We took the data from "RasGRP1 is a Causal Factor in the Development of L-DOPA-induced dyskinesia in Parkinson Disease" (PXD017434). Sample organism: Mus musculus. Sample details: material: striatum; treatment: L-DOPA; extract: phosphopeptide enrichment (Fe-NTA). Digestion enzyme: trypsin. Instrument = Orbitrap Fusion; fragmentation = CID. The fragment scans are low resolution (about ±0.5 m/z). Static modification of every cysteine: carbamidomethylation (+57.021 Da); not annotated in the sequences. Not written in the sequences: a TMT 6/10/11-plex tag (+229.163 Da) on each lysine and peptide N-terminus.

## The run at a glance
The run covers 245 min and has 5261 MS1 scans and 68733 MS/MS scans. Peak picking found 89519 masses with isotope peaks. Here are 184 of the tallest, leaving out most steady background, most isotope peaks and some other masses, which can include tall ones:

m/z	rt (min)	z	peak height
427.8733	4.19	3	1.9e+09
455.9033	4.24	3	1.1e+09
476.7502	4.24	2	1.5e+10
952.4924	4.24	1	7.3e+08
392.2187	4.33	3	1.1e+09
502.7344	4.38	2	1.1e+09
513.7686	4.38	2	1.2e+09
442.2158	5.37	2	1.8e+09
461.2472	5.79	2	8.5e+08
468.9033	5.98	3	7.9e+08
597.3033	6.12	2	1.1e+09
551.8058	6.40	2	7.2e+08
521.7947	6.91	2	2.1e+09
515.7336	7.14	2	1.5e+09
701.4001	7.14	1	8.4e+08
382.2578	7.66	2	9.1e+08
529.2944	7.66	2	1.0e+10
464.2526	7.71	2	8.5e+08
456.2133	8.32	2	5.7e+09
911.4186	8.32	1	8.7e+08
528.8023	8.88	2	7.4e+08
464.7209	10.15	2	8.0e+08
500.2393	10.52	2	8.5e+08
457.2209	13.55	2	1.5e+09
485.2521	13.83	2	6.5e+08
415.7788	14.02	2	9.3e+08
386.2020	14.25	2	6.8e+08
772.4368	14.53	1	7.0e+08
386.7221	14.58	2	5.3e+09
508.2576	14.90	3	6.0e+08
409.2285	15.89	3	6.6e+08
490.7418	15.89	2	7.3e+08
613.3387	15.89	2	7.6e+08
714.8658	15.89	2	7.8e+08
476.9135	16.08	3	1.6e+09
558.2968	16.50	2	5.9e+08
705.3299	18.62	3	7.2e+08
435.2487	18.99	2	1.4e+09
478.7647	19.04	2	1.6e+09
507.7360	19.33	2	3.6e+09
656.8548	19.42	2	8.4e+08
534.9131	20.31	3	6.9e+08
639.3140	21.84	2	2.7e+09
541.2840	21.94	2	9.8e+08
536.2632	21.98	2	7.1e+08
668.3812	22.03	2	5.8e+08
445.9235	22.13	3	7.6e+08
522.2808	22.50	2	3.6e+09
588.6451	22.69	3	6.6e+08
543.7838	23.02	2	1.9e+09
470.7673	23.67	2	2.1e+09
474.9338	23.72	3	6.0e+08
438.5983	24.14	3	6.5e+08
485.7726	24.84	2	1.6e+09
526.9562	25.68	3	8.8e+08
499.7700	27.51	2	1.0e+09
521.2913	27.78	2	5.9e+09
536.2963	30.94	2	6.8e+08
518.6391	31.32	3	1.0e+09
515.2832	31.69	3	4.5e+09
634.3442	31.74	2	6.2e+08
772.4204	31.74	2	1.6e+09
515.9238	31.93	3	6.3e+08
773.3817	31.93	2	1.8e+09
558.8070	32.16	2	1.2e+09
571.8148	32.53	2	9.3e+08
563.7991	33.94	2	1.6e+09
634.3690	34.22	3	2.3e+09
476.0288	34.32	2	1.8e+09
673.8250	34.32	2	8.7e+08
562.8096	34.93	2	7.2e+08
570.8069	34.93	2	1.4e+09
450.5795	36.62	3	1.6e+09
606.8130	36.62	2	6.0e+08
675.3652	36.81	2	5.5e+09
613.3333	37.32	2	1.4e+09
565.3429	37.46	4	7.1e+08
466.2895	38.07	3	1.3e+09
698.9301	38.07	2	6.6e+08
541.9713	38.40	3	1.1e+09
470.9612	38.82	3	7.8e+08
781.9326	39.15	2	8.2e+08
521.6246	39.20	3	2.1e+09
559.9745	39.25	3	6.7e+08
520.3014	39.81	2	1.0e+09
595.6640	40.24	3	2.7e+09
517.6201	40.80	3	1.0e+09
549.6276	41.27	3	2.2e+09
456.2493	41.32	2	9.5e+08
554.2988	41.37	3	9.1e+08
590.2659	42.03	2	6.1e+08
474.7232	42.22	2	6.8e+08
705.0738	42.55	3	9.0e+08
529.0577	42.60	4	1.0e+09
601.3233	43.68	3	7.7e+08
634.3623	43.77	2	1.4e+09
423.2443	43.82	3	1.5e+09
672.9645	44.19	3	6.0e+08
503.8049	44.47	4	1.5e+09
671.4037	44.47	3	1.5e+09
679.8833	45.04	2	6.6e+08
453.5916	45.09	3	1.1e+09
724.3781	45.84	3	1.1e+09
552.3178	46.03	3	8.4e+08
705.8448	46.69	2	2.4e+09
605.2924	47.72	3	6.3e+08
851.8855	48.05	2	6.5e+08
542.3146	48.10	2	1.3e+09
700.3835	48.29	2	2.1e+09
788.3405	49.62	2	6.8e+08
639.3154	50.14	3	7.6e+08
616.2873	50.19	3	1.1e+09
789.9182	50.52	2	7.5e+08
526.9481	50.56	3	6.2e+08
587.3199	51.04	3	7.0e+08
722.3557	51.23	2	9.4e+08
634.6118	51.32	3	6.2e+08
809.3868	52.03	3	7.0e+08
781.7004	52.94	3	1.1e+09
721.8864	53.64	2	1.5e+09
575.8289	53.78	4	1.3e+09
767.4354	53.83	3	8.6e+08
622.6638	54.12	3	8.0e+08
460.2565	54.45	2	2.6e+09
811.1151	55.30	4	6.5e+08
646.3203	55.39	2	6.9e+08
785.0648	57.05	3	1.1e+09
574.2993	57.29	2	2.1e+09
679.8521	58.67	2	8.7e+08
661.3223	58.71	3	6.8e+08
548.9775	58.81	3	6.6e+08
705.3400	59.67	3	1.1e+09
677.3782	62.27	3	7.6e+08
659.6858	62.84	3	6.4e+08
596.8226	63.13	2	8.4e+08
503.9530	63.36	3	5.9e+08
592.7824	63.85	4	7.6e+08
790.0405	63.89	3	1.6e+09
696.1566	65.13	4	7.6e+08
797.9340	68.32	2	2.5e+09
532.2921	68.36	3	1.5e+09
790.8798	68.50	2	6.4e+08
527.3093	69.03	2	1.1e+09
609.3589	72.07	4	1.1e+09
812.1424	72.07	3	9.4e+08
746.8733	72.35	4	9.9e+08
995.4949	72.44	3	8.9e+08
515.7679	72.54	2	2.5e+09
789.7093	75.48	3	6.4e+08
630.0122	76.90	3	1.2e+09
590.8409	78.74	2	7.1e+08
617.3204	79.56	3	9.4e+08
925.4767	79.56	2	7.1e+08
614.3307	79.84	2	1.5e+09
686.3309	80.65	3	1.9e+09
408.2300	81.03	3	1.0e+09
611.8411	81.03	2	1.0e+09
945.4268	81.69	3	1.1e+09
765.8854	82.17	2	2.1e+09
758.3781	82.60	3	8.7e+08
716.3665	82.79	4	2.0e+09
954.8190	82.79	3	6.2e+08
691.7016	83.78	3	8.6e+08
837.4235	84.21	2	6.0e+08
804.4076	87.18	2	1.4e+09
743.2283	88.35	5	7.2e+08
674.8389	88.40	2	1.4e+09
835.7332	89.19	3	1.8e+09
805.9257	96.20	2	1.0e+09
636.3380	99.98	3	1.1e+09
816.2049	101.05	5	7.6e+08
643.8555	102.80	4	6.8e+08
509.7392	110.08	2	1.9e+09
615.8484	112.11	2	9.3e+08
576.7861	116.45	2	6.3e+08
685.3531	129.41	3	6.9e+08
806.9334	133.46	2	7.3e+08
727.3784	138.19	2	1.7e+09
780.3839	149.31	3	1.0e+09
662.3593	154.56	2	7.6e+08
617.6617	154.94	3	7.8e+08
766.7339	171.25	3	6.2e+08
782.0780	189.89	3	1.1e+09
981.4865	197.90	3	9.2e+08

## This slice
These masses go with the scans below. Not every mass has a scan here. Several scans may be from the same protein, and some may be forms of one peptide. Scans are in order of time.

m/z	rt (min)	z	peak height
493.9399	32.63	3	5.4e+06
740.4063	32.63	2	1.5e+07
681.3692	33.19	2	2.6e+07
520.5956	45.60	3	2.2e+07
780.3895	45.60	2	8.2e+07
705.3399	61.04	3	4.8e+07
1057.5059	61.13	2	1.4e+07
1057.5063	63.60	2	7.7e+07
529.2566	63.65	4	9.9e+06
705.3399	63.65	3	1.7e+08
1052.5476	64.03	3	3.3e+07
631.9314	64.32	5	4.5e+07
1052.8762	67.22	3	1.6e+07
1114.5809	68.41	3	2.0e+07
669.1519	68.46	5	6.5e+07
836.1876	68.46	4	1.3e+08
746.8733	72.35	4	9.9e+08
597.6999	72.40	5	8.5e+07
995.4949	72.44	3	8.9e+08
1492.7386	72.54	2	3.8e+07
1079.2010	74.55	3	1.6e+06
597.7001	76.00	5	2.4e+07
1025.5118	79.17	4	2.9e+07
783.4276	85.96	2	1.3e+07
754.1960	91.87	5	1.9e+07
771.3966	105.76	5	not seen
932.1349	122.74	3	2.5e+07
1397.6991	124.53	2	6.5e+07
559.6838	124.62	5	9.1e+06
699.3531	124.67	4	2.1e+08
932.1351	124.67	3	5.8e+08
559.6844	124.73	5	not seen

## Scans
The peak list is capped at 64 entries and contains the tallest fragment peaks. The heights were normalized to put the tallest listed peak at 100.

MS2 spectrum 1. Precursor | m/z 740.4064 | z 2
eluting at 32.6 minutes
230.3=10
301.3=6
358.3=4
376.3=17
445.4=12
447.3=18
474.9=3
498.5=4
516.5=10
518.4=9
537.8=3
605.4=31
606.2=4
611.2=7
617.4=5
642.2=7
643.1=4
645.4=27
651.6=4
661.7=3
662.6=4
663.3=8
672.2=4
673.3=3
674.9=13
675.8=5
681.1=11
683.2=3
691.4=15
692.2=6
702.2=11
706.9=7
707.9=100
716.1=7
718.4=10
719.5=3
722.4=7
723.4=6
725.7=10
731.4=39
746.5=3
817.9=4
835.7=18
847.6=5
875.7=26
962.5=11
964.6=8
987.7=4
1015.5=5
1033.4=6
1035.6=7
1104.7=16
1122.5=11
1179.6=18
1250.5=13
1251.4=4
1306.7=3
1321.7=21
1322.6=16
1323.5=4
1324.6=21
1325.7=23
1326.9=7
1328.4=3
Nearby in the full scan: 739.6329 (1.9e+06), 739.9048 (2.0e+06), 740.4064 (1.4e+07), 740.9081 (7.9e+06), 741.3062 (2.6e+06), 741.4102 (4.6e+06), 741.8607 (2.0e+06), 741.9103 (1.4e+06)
Ion assignments:
- 376.3: y1 +K
- 447.3: y2 +A
- 518.4: y3 +A
- 605.4: y4 +S
- 835.7: y6 +TE
- 964.6: y7 +E
- 1035.6: y8 +A
- 1122.5: y9 +S
- 1179.6: y10 +G
- 301.3: b1 +A
- 445.4: b3 +GS
- 516.5: b4 +A
- 645.4: b5 +E
- 746.5: b6 +T
- 875.7: b7 +E
- 962.5: b8 +S
- 1033.4: b9 +A
- 498.5: b4-H2O
- 1015.5: b9-H2O
- 617.4: a5
- 718.4: a6
- 1104.7: b10 or y9-H2O
- 731.4: parent-H2O^2+
- 606.2: y4 isotope
Likeliest peptide: AGSAETESAAK
Conf.: 0.99
Protein: Neuromodulin (Gap43, P06837)

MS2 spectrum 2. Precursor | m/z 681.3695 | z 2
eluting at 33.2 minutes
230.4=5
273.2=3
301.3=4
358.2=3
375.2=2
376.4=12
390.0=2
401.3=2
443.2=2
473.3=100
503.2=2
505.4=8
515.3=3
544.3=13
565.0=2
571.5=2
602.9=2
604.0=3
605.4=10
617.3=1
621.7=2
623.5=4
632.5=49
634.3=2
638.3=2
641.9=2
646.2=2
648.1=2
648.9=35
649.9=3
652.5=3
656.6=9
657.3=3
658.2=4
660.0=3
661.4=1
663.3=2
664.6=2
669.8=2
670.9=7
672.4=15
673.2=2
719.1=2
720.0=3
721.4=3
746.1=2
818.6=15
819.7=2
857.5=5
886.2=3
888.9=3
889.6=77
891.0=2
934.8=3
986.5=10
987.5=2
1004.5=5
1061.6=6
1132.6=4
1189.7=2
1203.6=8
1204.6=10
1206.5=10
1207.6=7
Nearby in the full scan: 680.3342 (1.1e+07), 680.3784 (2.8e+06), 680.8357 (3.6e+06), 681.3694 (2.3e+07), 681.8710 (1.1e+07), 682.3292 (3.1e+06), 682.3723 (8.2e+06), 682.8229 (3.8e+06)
Ion assignments:
- 376.4: y1 +K
- 505.4: y2 +E
- 721.4: y4 +SE
- 818.6: y5 +P
- 889.6: y6 +A
- 1061.6: y8 +GD
- 301.3: b1 +A
- 473.3: b3 +GD
- 544.3: b4 +A
- 857.5: b7 +PSE
- 986.5: b8 +E
- 623.5: b5-H2O
- 672.4: parent-H2O^2+
- 819.7: y5 isotope
Likeliest peptide: AGDAPSEEK
Conf.: 0.99
Protein: Neuromodulin (Gap43, P06837)

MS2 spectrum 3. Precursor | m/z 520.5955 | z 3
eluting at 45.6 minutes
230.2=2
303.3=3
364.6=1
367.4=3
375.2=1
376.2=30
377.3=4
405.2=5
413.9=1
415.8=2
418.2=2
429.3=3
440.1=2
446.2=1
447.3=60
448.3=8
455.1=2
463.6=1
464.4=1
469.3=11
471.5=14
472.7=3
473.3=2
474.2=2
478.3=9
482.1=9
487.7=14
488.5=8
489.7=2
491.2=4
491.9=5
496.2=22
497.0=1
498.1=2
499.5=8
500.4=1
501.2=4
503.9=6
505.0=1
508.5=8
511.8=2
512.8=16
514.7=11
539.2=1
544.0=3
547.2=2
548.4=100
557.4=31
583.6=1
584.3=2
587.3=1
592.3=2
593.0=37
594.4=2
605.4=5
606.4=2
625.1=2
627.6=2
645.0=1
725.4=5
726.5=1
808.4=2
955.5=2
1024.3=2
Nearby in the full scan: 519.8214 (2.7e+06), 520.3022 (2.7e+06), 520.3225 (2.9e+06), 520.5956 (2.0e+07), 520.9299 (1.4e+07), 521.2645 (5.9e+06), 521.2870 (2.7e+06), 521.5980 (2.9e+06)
Relative to scan 1, this peptide measures about 79.97 Da heavier. Recurring here: that scan's y1, y2 and y4. Moved by the same mass: scan 1's b5 to 725.4, b7 to 955.5.
Ion assignments:
- 376.2: y1 +K
- 447.3: y2 +A
- 605.4: y4 +SA
- 303.3: y4^2+
- 725.4: b5
- 955.5: b7 +TE
- 478.3: b7^2+
- 557.4: b9^2+ +SA
- 593.0: b10^2+ +A
- 808.4: b6-H2O
- 469.3: b7-H2O^2+
- 512.8: b8-H2O^2+
- 508.5: b9-H3PO4^2+
- 548.4: b9-H2O^2+
- 544.0: b10-H3PO4^2+
- 514.7: parent-H2O^3+
- 377.3: y1 isotope
- 448.3: y2 isotope
- 606.4: y4 isotope
- 726.5: b5 isotope
Likeliest peptide: AGS[Phospho]AETESAAK
Conf.: 0.98
Protein: Neuromodulin (Gap43, P06837)

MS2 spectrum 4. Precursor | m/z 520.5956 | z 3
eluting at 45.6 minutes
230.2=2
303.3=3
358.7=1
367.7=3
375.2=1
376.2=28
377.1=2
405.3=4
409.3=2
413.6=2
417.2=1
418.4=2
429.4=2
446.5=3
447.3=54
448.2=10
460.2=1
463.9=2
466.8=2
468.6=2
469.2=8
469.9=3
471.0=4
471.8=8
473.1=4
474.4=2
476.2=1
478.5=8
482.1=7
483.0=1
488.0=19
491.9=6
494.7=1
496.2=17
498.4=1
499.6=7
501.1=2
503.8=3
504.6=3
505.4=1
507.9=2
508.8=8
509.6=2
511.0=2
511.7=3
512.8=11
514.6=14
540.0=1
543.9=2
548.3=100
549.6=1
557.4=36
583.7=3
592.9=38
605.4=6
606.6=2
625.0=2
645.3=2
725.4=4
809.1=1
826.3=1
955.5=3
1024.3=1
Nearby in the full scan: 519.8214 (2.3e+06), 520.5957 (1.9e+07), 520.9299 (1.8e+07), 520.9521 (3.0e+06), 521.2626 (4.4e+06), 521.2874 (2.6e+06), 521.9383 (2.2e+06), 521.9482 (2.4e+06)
The same precursor as scan 3 and at about the same time. The peaks in common include that scan's b7, b7^2+, b9^2+, b10^2+, y1, y2, y4 and y4^2+.
Ion assignments:
- 376.2: y1 +K
- 447.3: y2 +A
- 605.4: y4 +SA
- 303.3: y4^2+
- 367.7: y5^2+ +E
- 725.4: b5
- 955.5: b7 +TE
- 478.5: b7^2+
- 557.4: b9^2+ +SA
- 592.9: b10^2+ +A
- 469.2: b7-H2O^2+
- 512.8: b8-H2O^2+
- 548.3: b9-H2O^2+
- 543.9: b10-H3PO4^2+
- 488.0: parent-H3PO4^3+
- 514.6: parent-H2O^3+
- 377.1: y1 isotope
- 448.2: y2 isotope
- 606.6: y4 isotope
Likeliest peptide: AGS[Phospho]AETESAAK
Conf.: 0.75
Competing matches: AGSAET[Phospho]ESAAK (0.20)
Protein: Neuromodulin (Gap43, P06837)

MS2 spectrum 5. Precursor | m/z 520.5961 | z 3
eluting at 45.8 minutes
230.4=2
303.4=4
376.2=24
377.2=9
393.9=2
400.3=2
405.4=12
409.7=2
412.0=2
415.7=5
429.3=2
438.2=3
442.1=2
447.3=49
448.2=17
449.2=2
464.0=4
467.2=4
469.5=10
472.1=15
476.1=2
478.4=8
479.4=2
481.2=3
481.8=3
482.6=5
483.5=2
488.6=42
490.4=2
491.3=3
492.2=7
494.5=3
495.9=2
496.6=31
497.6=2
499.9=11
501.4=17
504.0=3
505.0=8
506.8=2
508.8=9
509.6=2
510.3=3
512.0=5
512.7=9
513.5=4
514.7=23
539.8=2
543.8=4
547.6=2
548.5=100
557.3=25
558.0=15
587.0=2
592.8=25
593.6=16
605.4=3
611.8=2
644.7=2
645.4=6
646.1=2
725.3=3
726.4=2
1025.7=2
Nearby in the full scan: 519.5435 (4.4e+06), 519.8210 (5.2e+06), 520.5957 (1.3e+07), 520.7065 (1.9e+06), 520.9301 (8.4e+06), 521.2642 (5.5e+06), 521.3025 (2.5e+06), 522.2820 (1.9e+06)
The same precursor as scan 3 and at about the same time. A modification may sit on another residue here, which would move the fragments between the two sites. The peaks in common include that scan's b7^2+, b9^2+, y1, y2, y4 and y4^2+.
Ion assignments:
- 376.2: y1 +K
- 447.3: y2 +A
- 605.4: y4 +SA
- 303.4: y4^2+
- 558.0: y8^2+
- 645.4: b5
- 478.4: b7^2+ +T[Phospho]E
- 557.3: b9^2+ +SA
- 501.4: y3-NH3
- 469.5: b7-H2O^2+
- 512.7: b8-H2O^2+
- 548.5: b9-H2O^2+
- 543.8: b10-H3PO4^2+
- 592.8: b10^2+ or y9-H2O^2+
- 514.7: parent-H2O^3+
- 448.2: y2 isotope
Likeliest peptide: AGSAET[Phospho]ESAAK
Conf.: 0.75
Competing matches: AGS[Phospho]AETESAAK (0.10); AGSAETES[Phospho]AAK (0.10)
Protein: Neuromodulin (Gap43, P06837)

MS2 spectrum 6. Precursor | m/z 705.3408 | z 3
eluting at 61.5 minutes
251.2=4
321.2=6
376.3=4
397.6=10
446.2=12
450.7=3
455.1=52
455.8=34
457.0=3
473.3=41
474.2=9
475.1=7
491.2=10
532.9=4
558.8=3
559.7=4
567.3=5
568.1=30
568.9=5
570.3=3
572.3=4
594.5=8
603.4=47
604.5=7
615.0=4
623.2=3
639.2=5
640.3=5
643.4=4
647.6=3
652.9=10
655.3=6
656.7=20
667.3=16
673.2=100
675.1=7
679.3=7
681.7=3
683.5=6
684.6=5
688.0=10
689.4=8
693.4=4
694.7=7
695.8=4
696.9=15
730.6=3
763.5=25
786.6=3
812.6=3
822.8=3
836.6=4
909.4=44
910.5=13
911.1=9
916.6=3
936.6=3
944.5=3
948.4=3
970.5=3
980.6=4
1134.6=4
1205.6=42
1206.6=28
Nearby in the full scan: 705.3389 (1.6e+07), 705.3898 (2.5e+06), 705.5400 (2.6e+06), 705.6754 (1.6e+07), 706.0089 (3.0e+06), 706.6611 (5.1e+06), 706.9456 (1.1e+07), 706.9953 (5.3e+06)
Ion assignments:
- 376.3: y1 +K
- 473.3: y2 +P
- 640.3: y3 +S[Phospho]
- 909.4: y6 +PAT
- 980.6: y7 +A
- 491.2: y7^2+
- 948.4: b8
- 1134.6: b10 +DA
- 568.1: b10^2+
- 1205.6: b11 +A
- 603.4: b11^2+
- 643.4: y4-H3PO4
- 570.3: b4-H2O
- 455.1: y6^2+ or y2-H2O
- 474.2: y2 isotope
- 910.5: y6 isotope
- 1206.6: b11 isotope
Likeliest peptide: EGDGSATTDAAPATS[Phospho]PK
Conf.: 0.98
Protein: Neuromodulin (Gap43, P06837)

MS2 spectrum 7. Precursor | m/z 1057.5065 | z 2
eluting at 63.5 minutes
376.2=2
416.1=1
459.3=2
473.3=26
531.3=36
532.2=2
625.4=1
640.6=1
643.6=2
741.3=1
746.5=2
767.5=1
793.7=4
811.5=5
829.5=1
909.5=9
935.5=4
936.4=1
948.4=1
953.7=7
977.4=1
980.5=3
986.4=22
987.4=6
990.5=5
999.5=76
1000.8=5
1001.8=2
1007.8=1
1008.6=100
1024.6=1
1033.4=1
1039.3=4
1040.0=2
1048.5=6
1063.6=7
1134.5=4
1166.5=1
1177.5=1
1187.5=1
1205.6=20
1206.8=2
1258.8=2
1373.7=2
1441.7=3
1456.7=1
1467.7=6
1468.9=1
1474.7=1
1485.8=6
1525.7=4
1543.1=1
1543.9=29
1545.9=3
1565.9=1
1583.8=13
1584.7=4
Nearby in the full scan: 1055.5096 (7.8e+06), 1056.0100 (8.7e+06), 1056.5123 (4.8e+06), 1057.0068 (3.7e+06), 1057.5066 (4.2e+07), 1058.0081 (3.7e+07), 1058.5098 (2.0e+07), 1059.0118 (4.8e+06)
The same neutral mass as scan 6, at another charge, but 2 min later. The peaks in common include that scan's b10, b11, y2, y6 and y7.
Ion assignments:
- 473.3: y2 +PK
- 909.5: y6
- 980.5: y7 +A
- 1583.8: y14
- 531.3: b3 +EGD
- 1063.6: b9
- 1134.5: b10 +A
- 1205.6: b11 +A
- 1373.7: b13 +PA
- 1474.7: b14 +T
- 811.5: y6-H3PO4
- 953.7: y8-H3PO4
- 1485.8: y14-H3PO4
- 1543.9: b15-H3PO4
- 1008.6: parent-H3PO4^2+
- 1048.5: parent-H2O^2+
- 532.2: b3 isotope
- 1584.7: y14 isotope
Likeliest peptide: EGDGSATTDAAPATS[Phospho]PK
Conf.: 0.98
Protein: Neuromodulin (Gap43, P06837)

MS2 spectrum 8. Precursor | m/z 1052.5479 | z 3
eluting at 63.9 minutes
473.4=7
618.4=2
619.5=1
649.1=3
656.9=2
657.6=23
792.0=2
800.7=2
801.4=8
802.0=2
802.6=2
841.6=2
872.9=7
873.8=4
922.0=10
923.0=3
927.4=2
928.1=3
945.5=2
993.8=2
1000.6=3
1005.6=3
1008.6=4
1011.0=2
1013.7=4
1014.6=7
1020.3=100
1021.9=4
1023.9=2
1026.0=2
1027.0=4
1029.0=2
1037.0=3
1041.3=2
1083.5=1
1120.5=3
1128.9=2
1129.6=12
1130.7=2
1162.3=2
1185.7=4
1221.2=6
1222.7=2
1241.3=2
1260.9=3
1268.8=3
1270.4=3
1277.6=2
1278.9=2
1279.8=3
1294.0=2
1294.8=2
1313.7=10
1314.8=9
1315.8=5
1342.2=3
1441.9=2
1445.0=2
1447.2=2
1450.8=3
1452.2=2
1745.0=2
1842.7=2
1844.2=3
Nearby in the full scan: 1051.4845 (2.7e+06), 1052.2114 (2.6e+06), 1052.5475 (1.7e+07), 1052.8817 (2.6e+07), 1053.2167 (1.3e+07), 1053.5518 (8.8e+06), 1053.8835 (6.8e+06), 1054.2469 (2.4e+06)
Ion assignments:
- 473.4: y2 +PK
- 1313.7: y8
- 657.6: y8^2+
- 1037.0: y13^2+
- 618.4: b4
- 922.0: b13^2+
- 801.4: b6-H3PO4
- 1745.0: b13-H3PO4
- 872.9: b13-H3PO4^2+
- 1268.8: b18-H2O^2+
- 1020.3: parent-H3PO4^3+
- 1314.8: y8 isotope
Likeliest peptide: ATTDNS[Phospho]PSSKAEDGPAKEEPK
Conf.: 0.80
Competing matches: ATTDNSPS[Phospho]SKAEDGPAKEEPK (0.10)
Protein: Neuromodulin (Gap43, P06837)

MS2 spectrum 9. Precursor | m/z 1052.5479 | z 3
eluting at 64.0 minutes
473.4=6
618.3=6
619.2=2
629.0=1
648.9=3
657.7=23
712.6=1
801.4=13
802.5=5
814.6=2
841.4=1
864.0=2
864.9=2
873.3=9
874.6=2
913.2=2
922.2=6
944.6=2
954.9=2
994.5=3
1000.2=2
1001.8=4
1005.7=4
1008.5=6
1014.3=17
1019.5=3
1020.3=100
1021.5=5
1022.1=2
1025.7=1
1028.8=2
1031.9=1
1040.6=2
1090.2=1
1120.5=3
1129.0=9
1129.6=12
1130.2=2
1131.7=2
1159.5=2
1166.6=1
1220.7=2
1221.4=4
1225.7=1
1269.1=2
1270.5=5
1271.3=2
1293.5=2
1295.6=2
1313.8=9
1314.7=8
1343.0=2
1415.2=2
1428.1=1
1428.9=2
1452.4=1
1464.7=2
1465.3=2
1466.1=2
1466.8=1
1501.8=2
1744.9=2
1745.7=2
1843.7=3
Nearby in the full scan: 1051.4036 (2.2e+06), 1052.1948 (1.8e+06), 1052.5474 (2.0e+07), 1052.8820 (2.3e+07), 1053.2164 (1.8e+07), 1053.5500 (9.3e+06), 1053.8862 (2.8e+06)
Ion assignments:
- 473.4: y2 +PK
- 1313.8: y8
- 657.7: y8^2+
- 1428.9: y9 +D
- 1129.6: y15^2+
- 618.3: b4
- 922.2: b13^2+
- 1220.7: y17-H3PO4^2+
- 801.4: b6-H3PO4
- 1744.9: b13-H3PO4
- 873.3: b13-H3PO4^2+
- 1293.5: b19-H3PO4^2+
- 1020.3: parent-H3PO4^3+
- 619.2: b4 isotope
- 802.5: b6-H3PO4 isotope
- 1314.7: y8 isotope
Likeliest peptide: ATTDNS[Phospho]PSSKAEDGPAKEEPK
Conf.: 0.75
Competing matches: ATTDNSPS[Phospho]SKAEDGPAKEEPK (0.10); ATTDNSPSS[Phospho]KAEDGPAKEEPK (0.05)
Protein: Neuromodulin (Gap43, P06837)

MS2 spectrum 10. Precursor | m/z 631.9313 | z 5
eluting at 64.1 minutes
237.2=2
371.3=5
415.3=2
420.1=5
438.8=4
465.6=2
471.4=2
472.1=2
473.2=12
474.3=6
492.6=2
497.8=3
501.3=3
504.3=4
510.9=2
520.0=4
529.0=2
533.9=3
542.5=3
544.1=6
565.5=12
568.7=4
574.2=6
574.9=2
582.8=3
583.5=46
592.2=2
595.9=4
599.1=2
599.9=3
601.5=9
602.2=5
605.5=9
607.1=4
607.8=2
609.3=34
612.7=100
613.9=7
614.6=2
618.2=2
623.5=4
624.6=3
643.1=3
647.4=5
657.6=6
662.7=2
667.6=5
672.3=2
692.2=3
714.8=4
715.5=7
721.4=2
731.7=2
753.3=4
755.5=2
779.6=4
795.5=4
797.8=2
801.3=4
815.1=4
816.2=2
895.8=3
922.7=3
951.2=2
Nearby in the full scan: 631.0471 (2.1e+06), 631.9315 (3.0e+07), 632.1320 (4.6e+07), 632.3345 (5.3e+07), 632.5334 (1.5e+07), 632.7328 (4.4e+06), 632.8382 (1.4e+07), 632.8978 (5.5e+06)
Ion assignments:
- 473.2: y2 +PK
- 602.2: y3 +E
- 779.6: y10^2+
- 618.2: b4
- 801.3: b6-H3PO4
- 612.7: parent-H3PO4^5+
Likeliest peptide: ATTDNS[Phospho]PSSKAEDGPAKEEPK
Conf.: 0.80
Competing matches: ATTDNSPS[Phospho]SKAEDGPAKEEPK (0.10); ATTDNSPSS[Phospho]KAEDGPAKEEPK (0.05)
Protein: Neuromodulin (Gap43, P06837)

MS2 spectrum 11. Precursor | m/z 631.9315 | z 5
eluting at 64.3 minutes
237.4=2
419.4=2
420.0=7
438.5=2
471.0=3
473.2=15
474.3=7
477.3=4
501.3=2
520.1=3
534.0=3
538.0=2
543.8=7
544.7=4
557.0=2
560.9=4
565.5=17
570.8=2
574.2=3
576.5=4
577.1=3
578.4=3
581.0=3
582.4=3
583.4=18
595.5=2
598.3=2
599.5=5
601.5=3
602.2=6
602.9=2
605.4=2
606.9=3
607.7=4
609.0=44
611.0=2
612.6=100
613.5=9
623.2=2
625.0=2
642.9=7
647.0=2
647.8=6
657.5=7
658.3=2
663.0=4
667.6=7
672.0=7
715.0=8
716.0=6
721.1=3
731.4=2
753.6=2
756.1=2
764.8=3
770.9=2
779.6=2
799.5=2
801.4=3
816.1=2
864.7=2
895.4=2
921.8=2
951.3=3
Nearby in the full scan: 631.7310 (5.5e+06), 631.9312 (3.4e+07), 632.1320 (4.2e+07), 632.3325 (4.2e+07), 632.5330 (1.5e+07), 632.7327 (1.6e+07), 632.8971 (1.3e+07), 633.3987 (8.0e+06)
Ion assignments:
- 473.2: y2 +PK
- 731.4: y4 +EE
- 801.4: b6-H3PO4
- 715.0: y9^2+ or y14-H2O^3+
- 612.6: parent-H3PO4^5+
- 474.3: y2 isotope
Likeliest peptide: ATTDNS[Phospho]PSSKAEDGPAKEEPK
Conf.: 0.70
Competing matches: ATTDNSPS[Phospho]SKAEDGPAKEEPK (0.10); ATTDNSPSS[Phospho]KAEDGPAKEEPK (0.10)
Protein: Neuromodulin (Gap43, P06837)

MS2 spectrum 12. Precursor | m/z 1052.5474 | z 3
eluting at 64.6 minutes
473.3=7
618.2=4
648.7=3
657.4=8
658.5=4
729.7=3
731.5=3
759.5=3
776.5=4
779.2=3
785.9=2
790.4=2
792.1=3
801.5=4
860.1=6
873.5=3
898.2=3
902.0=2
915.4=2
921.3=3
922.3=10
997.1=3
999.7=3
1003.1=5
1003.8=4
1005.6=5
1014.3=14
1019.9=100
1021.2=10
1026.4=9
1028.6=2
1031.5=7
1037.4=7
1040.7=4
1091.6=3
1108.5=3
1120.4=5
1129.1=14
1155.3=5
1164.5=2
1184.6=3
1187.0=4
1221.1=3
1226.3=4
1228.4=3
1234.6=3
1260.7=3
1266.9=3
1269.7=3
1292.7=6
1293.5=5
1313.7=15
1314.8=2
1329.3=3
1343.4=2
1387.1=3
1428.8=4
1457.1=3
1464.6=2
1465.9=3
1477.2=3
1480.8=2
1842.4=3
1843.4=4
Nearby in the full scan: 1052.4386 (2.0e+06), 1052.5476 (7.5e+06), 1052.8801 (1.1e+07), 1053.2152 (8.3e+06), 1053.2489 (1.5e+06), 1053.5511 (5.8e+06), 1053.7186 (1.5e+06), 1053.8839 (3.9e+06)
Ion assignments:
- 473.3: y2 +PK
- 731.5: y4 +EE
- 1313.7: y8
- 657.4: y8^2+
- 1428.8: y9 +D
- 1129.1: y15^2+
- 1269.7: y17^2+ +NS[Phospho]
- 618.2: b4
- 922.3: b13^2+
- 801.5: b6-H3PO4
- 1026.4: b16-NH3^2+
- 1019.9: parent-H3PO4^3+
- 1314.8: y8 isotope
Likeliest peptide: ATTDNS[Phospho]PSSKAEDGPAKEEPK
Conf.: 0.95
Protein: Neuromodulin (Gap43, P06837)

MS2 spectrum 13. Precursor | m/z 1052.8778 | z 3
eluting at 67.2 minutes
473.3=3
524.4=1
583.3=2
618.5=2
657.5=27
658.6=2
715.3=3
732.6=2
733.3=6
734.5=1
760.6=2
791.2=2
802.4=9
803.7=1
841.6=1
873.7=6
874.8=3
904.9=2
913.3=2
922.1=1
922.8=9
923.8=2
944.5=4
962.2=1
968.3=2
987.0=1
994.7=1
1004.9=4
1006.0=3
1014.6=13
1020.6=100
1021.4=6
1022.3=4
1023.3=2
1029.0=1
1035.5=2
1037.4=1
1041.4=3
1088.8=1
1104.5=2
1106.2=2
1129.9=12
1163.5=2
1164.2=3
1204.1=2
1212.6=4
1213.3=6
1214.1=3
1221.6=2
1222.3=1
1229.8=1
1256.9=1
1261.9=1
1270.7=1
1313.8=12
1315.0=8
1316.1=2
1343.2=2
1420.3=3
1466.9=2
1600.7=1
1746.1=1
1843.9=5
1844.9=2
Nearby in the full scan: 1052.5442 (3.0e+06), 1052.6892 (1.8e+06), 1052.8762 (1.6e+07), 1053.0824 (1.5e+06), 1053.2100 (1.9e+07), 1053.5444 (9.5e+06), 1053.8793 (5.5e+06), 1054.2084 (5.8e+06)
Against scan 12, this peptide measures about 0.99 Da heavier. Shared peaks include scan 12's b4, b13^2+, y2, y8 and y8^2+.
Ion assignments:
- 473.3: y2 +PK
- 1313.8: y8
- 657.5: y8^2+
- 1212.6: y16^2+
- 618.5: b4
- 733.3: b5 +N[Deamidated]
- 1843.9: b13
- 922.8: b13^2+
- 802.4: b6-H2O
- 873.7: b13-H3PO4^2+
- 1020.6: parent-H3PO4^3+
- 734.5: b5 isotope
- 1315.0: y8 isotope
- 1844.9: b13 isotope
Likeliest peptide: ATTDN[Deamidated]SPS[Phospho]SKAEDGPAKEEPK
Conf.: 0.85
Protein: Neuromodulin (Gap43, P06837)

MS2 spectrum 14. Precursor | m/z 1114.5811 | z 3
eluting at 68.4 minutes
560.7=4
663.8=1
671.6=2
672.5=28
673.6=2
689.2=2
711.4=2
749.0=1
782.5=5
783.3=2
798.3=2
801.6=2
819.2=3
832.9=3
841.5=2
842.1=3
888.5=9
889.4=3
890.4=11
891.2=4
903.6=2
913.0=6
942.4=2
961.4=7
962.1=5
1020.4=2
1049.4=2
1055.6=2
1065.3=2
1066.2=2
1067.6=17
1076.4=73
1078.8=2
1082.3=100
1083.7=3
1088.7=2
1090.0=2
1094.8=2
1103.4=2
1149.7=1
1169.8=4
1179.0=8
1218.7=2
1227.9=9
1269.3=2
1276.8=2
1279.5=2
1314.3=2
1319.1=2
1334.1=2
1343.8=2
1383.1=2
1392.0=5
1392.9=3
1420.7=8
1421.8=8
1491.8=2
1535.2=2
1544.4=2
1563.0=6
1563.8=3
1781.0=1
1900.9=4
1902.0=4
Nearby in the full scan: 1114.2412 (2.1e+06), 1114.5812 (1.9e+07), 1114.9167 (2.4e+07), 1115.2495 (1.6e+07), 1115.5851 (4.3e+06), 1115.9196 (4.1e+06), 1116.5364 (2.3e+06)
Ion assignments:
- 689.2: y4
- 1343.8: y8
- 890.4: y12^2+
- 961.4: y14^2+ +AA
- 1227.9: y20^2+
- 888.5: b4
- 1420.7: b10
- 1563.0: b12 +AA
- 1179.0: y20-H3PO4^2+
- 1900.9: b16-H3PO4
- 672.5: y8^2+ or y4-NH3
- 1082.3: parent-H3PO4^3+
- 1421.8: b10 isotope
- 1563.8: b12 isotope
- 1902.0: b16-H3PO4 isotope
Likeliest peptide: KEGDGSATTDAAPATS[Phospho]PKAEEPSK
Conf.: 0.95
Protein: Neuromodulin (Gap43, P06837)

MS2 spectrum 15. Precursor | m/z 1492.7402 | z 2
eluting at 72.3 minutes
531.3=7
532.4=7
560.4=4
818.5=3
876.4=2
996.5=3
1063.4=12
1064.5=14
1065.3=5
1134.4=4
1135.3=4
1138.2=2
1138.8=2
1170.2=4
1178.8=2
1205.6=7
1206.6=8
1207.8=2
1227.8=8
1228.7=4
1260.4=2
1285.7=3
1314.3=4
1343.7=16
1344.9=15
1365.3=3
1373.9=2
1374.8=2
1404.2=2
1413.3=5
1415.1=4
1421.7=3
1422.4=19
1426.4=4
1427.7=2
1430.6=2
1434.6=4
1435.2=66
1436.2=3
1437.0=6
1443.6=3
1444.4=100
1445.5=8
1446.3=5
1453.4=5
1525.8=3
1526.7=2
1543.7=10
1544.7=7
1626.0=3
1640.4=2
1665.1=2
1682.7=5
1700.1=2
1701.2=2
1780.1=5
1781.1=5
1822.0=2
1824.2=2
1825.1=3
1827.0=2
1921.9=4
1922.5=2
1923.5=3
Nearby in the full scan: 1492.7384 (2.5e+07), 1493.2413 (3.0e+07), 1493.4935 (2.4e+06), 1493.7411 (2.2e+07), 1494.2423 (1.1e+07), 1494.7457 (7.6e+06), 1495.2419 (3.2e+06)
Relative to scan 14, this peptide measures about 357.26 Da lighter. Shared peaks include scan 14's y8 and y20^2+. Moved by the same mass: scan 14's b4 to 531.3 (b3 here), b10 to 1063.4 (b9 here), b12 to 1205.6 (b11 here).
Ion assignments:
- 818.5: y5
- 1343.7: y8 +PKA
- 1780.1: y12
- 1921.9: y14 +AA
- 1227.8: y20^2+
- 531.3: b3 +EGD
- 1063.4: b9
- 1134.4: b10 +A
- 1205.6: b11 +A
- 1824.2: y14-H3PO4
- 1178.8: y20-H3PO4^2+
- 1543.7: b15-H3PO4
- 1344.9: y8 isotope
- 1544.7: b15-H3PO4 isotope
- 1781.1: y12 isotope
Likeliest peptide: EGDGSATTDAAPATS[Phospho]PKAEEPSK
Conf.: 0.75
Competing matches: EGDGSATTDAAPAT[Phospho]SPKAEEPSK (0.15)
Protein: Neuromodulin (Gap43, P06837)

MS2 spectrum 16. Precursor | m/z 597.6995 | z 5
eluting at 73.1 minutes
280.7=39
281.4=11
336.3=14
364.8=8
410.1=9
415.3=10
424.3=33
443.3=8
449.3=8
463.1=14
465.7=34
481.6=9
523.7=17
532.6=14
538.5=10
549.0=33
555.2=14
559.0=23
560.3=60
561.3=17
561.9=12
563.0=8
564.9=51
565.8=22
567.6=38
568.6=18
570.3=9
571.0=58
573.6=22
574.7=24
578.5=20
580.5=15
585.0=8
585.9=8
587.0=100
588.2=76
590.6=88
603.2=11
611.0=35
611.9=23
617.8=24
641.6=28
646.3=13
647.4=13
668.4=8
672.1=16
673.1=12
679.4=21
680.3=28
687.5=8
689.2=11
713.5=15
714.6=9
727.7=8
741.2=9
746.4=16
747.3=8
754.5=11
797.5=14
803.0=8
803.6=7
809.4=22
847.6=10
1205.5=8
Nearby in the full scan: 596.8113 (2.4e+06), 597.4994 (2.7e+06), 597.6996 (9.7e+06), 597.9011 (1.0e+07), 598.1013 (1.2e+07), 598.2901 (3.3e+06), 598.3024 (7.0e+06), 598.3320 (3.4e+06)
Ion assignments:
- 560.3: y3 +PSK
- 280.7: y3^2+
- 561.9: y11^3+
- 617.8: y13^3+ +AP
- 641.6: y14^3+ +A
- 746.4: b6
- 847.6: b7 +T
- 424.3: b7^2+
- 1205.5: b11
- 603.2: b11^2+
- 687.5: b13^2+ +PA
- 585.0: y13-H3PO4^3+
- 570.3: b4-H2O
- 647.4: a5 or y15-H3PO4^3+
- 578.5: parent-H3PO4^5+
- 561.3: y3 isotope
- 747.3: b6 isotope
Likeliest peptide: EGDGSATTDAAPATS[Phospho]PKAEEPSK
Conf.: 0.85
Competing matches: EGDGSATTDAAPAT[Phospho]SPKAEEPSK (0.10)
Protein: Neuromodulin (Gap43, P06837)

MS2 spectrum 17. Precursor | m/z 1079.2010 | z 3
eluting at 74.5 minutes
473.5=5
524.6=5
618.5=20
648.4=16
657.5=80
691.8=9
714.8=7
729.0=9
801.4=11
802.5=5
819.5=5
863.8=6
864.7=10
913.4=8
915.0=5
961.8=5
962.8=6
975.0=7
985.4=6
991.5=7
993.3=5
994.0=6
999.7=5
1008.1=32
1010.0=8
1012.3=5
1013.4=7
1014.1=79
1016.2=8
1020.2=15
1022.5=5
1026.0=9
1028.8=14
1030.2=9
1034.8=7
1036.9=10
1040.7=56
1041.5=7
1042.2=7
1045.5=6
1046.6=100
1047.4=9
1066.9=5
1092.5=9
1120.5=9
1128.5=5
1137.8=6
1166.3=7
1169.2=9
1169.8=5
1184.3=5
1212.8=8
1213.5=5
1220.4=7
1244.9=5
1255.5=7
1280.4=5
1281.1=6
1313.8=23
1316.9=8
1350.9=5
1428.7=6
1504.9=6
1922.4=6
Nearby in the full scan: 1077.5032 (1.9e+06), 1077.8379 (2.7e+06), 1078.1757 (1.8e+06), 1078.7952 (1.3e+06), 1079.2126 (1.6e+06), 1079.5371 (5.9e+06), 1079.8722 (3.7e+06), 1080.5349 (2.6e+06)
Ion assignments:
- 473.5: y2 +PK
- 1313.8: y8
- 657.5: y8^2+
- 1428.7: y9 +D
- 1169.2: y15^2+
- 618.5: b4
- 801.4: b6-H3PO4
- 985.4: b8-H3PO4
- 1030.2: b15-H2O^2+
- 1026.0: b16-H3PO4^2+
- 1120.5: y14^2+ or y15-H3PO4^2+
- 1046.6: parent-H3PO4^3+
- 802.5: b6-H3PO4 isotope
Likeliest peptide: ATTDNS[Phospho]PSS[Phospho]KAEDGPAKEEPK
Conf.: 0.35
Competing matches: ATTDNS[Phospho]PS[Phospho]SKAEDGPAKEEPK (0.35); ATTDNSPS[Phospho]S[Phospho]KAEDGPAKEEPK (0.15)
Protein: Neuromodulin (Gap43, P06837)

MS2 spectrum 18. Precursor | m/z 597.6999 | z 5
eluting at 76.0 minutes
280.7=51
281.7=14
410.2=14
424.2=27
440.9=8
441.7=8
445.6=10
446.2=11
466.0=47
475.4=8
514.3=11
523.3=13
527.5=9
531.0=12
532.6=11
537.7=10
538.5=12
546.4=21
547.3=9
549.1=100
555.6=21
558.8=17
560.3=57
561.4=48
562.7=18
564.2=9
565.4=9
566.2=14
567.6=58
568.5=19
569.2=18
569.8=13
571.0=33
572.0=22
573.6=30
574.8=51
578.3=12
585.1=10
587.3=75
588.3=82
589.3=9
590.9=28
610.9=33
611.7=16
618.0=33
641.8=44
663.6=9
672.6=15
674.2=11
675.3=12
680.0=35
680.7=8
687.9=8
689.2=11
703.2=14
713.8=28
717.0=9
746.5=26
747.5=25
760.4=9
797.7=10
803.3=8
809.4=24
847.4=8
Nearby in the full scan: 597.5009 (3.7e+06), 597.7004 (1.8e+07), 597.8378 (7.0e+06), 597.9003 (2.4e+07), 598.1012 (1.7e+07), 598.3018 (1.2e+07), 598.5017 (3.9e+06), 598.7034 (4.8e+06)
The same precursor as scan 16, but 3 min later. The peaks in common include that scan's b7, y3, y3^2+ and y13^3+.
Ion assignments:
- 560.3: y3 +PSK
- 280.7: y3^2+
- 618.0: y13^3+
- 680.0: y15^3+ +DA
- 588.3: b4
- 675.3: b5 +S
- 847.4: b7 +AT
- 578.3: parent-H3PO4^5+
- 589.3: b4 isotope
Likeliest peptide: EGDGSATTDAAPATS[Phospho]PKAEEPSK
Conf.: 0.55
Competing matches: EGDGSATT[Phospho]DAAPATSPKAEEPSK (0.30); EGDGSATTDAAPAT[Phospho]SPKAEEPSK (0.05)
Protein: Neuromodulin (Gap43, P06837)

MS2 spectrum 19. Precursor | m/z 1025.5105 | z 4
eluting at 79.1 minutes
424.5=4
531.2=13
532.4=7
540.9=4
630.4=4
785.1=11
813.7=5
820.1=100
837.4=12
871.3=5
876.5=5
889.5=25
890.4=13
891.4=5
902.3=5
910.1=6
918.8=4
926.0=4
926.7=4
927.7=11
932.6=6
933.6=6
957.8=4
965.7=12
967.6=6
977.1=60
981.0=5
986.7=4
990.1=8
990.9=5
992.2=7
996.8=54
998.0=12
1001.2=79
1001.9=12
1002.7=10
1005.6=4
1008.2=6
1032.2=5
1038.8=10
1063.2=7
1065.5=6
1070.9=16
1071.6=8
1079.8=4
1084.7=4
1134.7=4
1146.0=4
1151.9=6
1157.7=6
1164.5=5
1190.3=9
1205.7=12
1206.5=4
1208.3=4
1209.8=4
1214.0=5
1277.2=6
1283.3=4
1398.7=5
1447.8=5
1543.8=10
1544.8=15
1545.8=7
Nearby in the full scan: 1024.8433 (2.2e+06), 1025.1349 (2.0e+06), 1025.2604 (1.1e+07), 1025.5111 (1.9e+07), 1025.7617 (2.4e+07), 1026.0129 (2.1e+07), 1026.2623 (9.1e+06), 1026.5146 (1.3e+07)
Ion assignments:
- 889.5: y6
- 837.4: y12^2+
- 1001.9: y15^2+ +AEE
- 820.1: y17^3+ +PK
- 1190.3: y29^3+
- 531.2: b3 +EGD
- 1205.7: b11
- 1070.9: b26^3+
- 1543.8: b15-H3PO4
- 1001.2: parent-H3PO4^4+
- 890.4: y6 isotope
- 1206.5: b11 isotope
Likeliest peptide: EGDGSATTDAAPATS[Phospho]PKAEEPSKAGDAPSEEK via the M+1 peak
Conf.: 0.65
Competing matches: EGDGSATTDAAPAT[Phospho]SPKAEEPSKAGDAPSEEK via the M+1 peak (0.10)
Protein: Neuromodulin (Gap43, P06837), if the peptide is right

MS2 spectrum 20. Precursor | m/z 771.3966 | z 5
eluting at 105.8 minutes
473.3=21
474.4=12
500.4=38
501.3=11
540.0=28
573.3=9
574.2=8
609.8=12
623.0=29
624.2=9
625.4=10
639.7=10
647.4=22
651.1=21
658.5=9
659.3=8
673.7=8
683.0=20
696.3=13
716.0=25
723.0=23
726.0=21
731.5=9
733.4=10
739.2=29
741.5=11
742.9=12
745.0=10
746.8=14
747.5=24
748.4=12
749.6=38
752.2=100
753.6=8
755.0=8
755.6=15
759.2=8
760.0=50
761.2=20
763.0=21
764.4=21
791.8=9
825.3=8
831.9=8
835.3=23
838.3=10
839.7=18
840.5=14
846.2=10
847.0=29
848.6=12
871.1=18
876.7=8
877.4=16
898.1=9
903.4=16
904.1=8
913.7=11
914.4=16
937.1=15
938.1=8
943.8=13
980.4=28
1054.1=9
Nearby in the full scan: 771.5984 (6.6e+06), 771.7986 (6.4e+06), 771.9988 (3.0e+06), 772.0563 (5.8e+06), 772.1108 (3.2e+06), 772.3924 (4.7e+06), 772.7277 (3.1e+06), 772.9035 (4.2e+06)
Ion assignments:
- 473.3: y2 +PK
- 749.6: y14^3+
- 500.4: b3 +AAQ
- 755.6: b13-H3PO4^2+
- 752.2: parent-H3PO4^5+
- 501.3: b3 isotope
Likeliest peptide: AAQPPTETAES[Phospho]SQAEEEKDAVDEAKPK
Conf.: 0.25
Competing matches: AAQPPTETAESS[Phospho]QAEEEKDAVDEAKPK (0.25); AAQPPT[Phospho]ETAESSQAEEEKDAVDEAKPK (0.20); AAQPPTET[Phospho]AESSQAEEEKDAVDEAKPK (0.20)
Protein: Neuromodulin (Gap43, P06837)

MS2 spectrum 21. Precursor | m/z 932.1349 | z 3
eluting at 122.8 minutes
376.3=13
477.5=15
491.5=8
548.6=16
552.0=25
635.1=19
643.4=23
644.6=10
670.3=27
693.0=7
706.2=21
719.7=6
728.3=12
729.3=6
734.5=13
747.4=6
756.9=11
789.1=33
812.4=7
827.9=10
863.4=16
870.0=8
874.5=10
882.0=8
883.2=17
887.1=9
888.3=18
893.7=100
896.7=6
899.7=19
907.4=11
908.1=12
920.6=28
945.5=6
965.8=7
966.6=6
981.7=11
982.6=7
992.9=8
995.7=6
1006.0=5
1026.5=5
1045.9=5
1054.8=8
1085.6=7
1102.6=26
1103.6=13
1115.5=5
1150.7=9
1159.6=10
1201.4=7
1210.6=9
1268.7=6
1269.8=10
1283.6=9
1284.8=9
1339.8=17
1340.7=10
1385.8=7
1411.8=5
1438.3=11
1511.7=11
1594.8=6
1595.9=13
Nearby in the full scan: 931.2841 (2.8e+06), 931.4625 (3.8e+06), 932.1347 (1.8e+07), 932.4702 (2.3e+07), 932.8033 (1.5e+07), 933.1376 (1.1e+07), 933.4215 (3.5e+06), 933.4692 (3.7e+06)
Ion assignments:
- 376.3: y1 +K
- 477.5: y2 +T
- 548.6: y3 +A
- 734.5: y5 +DA
- 863.4: y6 +E
- 1102.6: y9 +PAA
- 552.0: y9^2+
- 1283.6: y10 +T[Phospho]
- 693.0: y11^2+ +T
- 728.3: y12^2+ +A
- 907.4: y16^2+
- 992.9: y18^2+ +AV
- 643.4: b4
- 981.7: b8
- 1268.7: b11 +TDA
- 635.1: b11^2+
- 1339.8: b12 +A
- 670.3: b12^2+
- 706.2: b13^2+ +A
- 1511.7: b14 +T
- 1159.6: b22^2+
- 1085.6: y9-NH3
- 747.4: b14-H2O^2+
- 1594.8: b15-H3PO4
- 882.0: b17-H3PO4^2+
- 1150.7: b22-H2O^2+
- 899.7: parent-H3PO4^3+
- 644.6: b4 isotope
- 982.6: b8 isotope
- 1103.6: y9 isotope
- 1340.7: b12 isotope
Likeliest peptide: QADVPAAVTDAAATT[Phospho]PAAEDAATK
Conf.: 0.80
Competing matches: QADVPAAVTDAAAT[Phospho]TPAAEDAATK (0.20)
Protein: Neuromodulin (Gap43, P06837)

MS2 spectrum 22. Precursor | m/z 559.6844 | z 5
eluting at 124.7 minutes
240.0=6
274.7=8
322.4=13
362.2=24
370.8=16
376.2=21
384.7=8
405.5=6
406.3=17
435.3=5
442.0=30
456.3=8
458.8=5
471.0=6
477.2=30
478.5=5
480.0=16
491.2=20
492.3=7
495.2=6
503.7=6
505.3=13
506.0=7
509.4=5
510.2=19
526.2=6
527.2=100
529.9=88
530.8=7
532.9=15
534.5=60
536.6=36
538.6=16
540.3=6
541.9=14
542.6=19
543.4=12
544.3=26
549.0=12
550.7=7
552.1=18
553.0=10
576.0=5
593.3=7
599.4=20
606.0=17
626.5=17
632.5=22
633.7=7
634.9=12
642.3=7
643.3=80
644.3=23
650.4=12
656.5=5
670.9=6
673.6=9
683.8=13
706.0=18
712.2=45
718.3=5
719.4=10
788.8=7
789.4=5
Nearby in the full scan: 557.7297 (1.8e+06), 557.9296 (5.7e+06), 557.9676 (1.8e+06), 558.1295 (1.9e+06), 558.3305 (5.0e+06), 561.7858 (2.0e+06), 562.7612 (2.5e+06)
Ion assignments:
- 376.2: y1 +K
- 477.2: y2 +T
- 544.3: b3 +QAD
- 643.3: b4 +V
- 706.0: b13^2+
- 593.3: y10-H3PO4^2+
- 526.2: b3-H2O
- 527.2: b3-NH3
- 644.3: b4 isotope
Likeliest peptide: QADVPAAVTDAAATT[Phospho]PAAEDAATK
Conf.: 0.75
Competing matches: QADVPAAVTDAAATTPAAEDAAT[Phospho]K (0.10)
Protein: Neuromodulin (Gap43, P06837)

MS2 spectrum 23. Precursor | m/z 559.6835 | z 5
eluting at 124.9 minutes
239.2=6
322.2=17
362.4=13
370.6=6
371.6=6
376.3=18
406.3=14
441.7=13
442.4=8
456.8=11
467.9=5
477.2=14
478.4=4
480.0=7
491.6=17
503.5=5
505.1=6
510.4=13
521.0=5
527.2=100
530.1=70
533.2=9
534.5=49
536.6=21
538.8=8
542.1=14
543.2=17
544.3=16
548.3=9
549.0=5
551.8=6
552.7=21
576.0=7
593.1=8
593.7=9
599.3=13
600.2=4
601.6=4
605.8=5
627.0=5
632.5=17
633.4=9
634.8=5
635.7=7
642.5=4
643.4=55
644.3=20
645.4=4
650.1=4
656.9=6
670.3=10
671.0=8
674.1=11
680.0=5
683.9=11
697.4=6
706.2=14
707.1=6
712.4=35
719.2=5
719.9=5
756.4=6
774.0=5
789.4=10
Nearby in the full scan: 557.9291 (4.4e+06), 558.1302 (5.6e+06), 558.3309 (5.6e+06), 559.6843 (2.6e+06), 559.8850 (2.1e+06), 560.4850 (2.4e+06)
Ion assignments:
- 376.3: y1 +K
- 477.2: y2 +T
- 548.3: y3 +A
- 643.4: b4
- 670.3: b12^2+
- 706.2: b13^2+ +A
- 712.4: a5
- 478.4: y2 isotope
- 644.3: b4 isotope
Likeliest peptide: QADVPAAVTDAAATT[Phospho]PAAEDAATK
Conf.: 0.85
Protein: Neuromodulin (Gap43, P06837)

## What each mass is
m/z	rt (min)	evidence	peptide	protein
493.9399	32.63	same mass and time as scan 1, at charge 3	AGSAETESAAK	Gap43
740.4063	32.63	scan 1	AGSAETESAAK	Gap43
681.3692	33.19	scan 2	AGDAPSEEK	Gap43
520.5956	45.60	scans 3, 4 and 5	AGS[Phospho]AETESAAK	Gap43
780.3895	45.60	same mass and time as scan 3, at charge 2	AGS[Phospho]AETESAAK	Gap43
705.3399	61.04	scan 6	EGDGSATTDAAPATS[Phospho]PK	Gap43
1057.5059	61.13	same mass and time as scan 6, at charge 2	EGDGSATTDAAPATS[Phospho]PK	Gap43
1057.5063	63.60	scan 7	EGDGSATTDAAPATS[Phospho]PK	Gap43
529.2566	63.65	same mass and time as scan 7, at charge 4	EGDGSATTDAAPATS[Phospho]PK	Gap43
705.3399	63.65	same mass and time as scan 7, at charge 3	EGDGSATTDAAPATS[Phospho]PK	Gap43
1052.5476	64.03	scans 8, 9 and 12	ATTDNS[Phospho]PSSKAEDGPAKEEPK	Gap43
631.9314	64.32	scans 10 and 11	ATTDNS[Phospho]PSSKAEDGPAKEEPK (site uncertain)	Gap43
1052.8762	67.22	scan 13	ATTDN[Deamidated]SPS[Phospho]SKAEDGPAKEEPK	Gap43
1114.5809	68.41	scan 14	KEGDGSATTDAAPATS[Phospho]PKAEEPSK	Gap43
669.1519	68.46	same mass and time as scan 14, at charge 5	KEGDGSATTDAAPATS[Phospho]PKAEEPSK	Gap43
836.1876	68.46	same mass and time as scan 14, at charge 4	KEGDGSATTDAAPATS[Phospho]PKAEEPSK	Gap43
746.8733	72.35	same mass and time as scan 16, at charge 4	EGDGSATTDAAPATS[Phospho]PKAEEPSK (site uncertain)	Gap43
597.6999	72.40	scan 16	EGDGSATTDAAPATS[Phospho]PKAEEPSK (site uncertain)	Gap43
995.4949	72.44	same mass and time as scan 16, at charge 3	EGDGSATTDAAPATS[Phospho]PKAEEPSK (site uncertain)	Gap43
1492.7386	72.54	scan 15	EGDGSATTDAAPATS[Phospho]PKAEEPSK (site uncertain)	Gap43
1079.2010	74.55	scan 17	ATTDNS[Phospho]PSS[Phospho]KAEDGPAKEEPK (site uncertain)	Gap43
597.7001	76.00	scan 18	EGDGSATTDAAPATS[Phospho]PKAEEPSK (site uncertain)	Gap43
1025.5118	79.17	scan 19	EGDGSATTDAAPATS[Phospho]PKAEEPSKAGDAPSEEK via the M+1 peak (uncertain)	Gap43, if the peptide is right
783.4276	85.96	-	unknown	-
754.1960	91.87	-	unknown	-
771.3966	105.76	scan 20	AAQPPTETAES[Phospho]SQAEEEKDAVDEAKPK (site uncertain)	Gap43
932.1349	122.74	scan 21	QADVPAAVTDAAATT[Phospho]PAAEDAATK (site uncertain)	Gap43
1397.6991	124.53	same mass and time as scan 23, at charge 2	QADVPAAVTDAAATT[Phospho]PAAEDAATK	Gap43
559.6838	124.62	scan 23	QADVPAAVTDAAATT[Phospho]PAAEDAATK	Gap43
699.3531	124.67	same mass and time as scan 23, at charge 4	QADVPAAVTDAAATT[Phospho]PAAEDAATK	Gap43
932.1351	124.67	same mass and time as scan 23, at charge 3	QADVPAAVTDAAATT[Phospho]PAAEDAATK	Gap43
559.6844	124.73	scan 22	QADVPAAVTDAAATT[Phospho]PAAEDAATK (site uncertain)	Gap43

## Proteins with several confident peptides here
- Scans 1, 2, 3, 4, 5, 6, 7, 8, 9, 10, 11, 12, 13, 14, 15, 16, 17, 18, 20, 21, 22 and 23: 8 peptides of Neuromodulin (Gap43, P06837). These scans cover residues 81-113 and 126-208 of its 227 residues. Scan 19 may belong here too.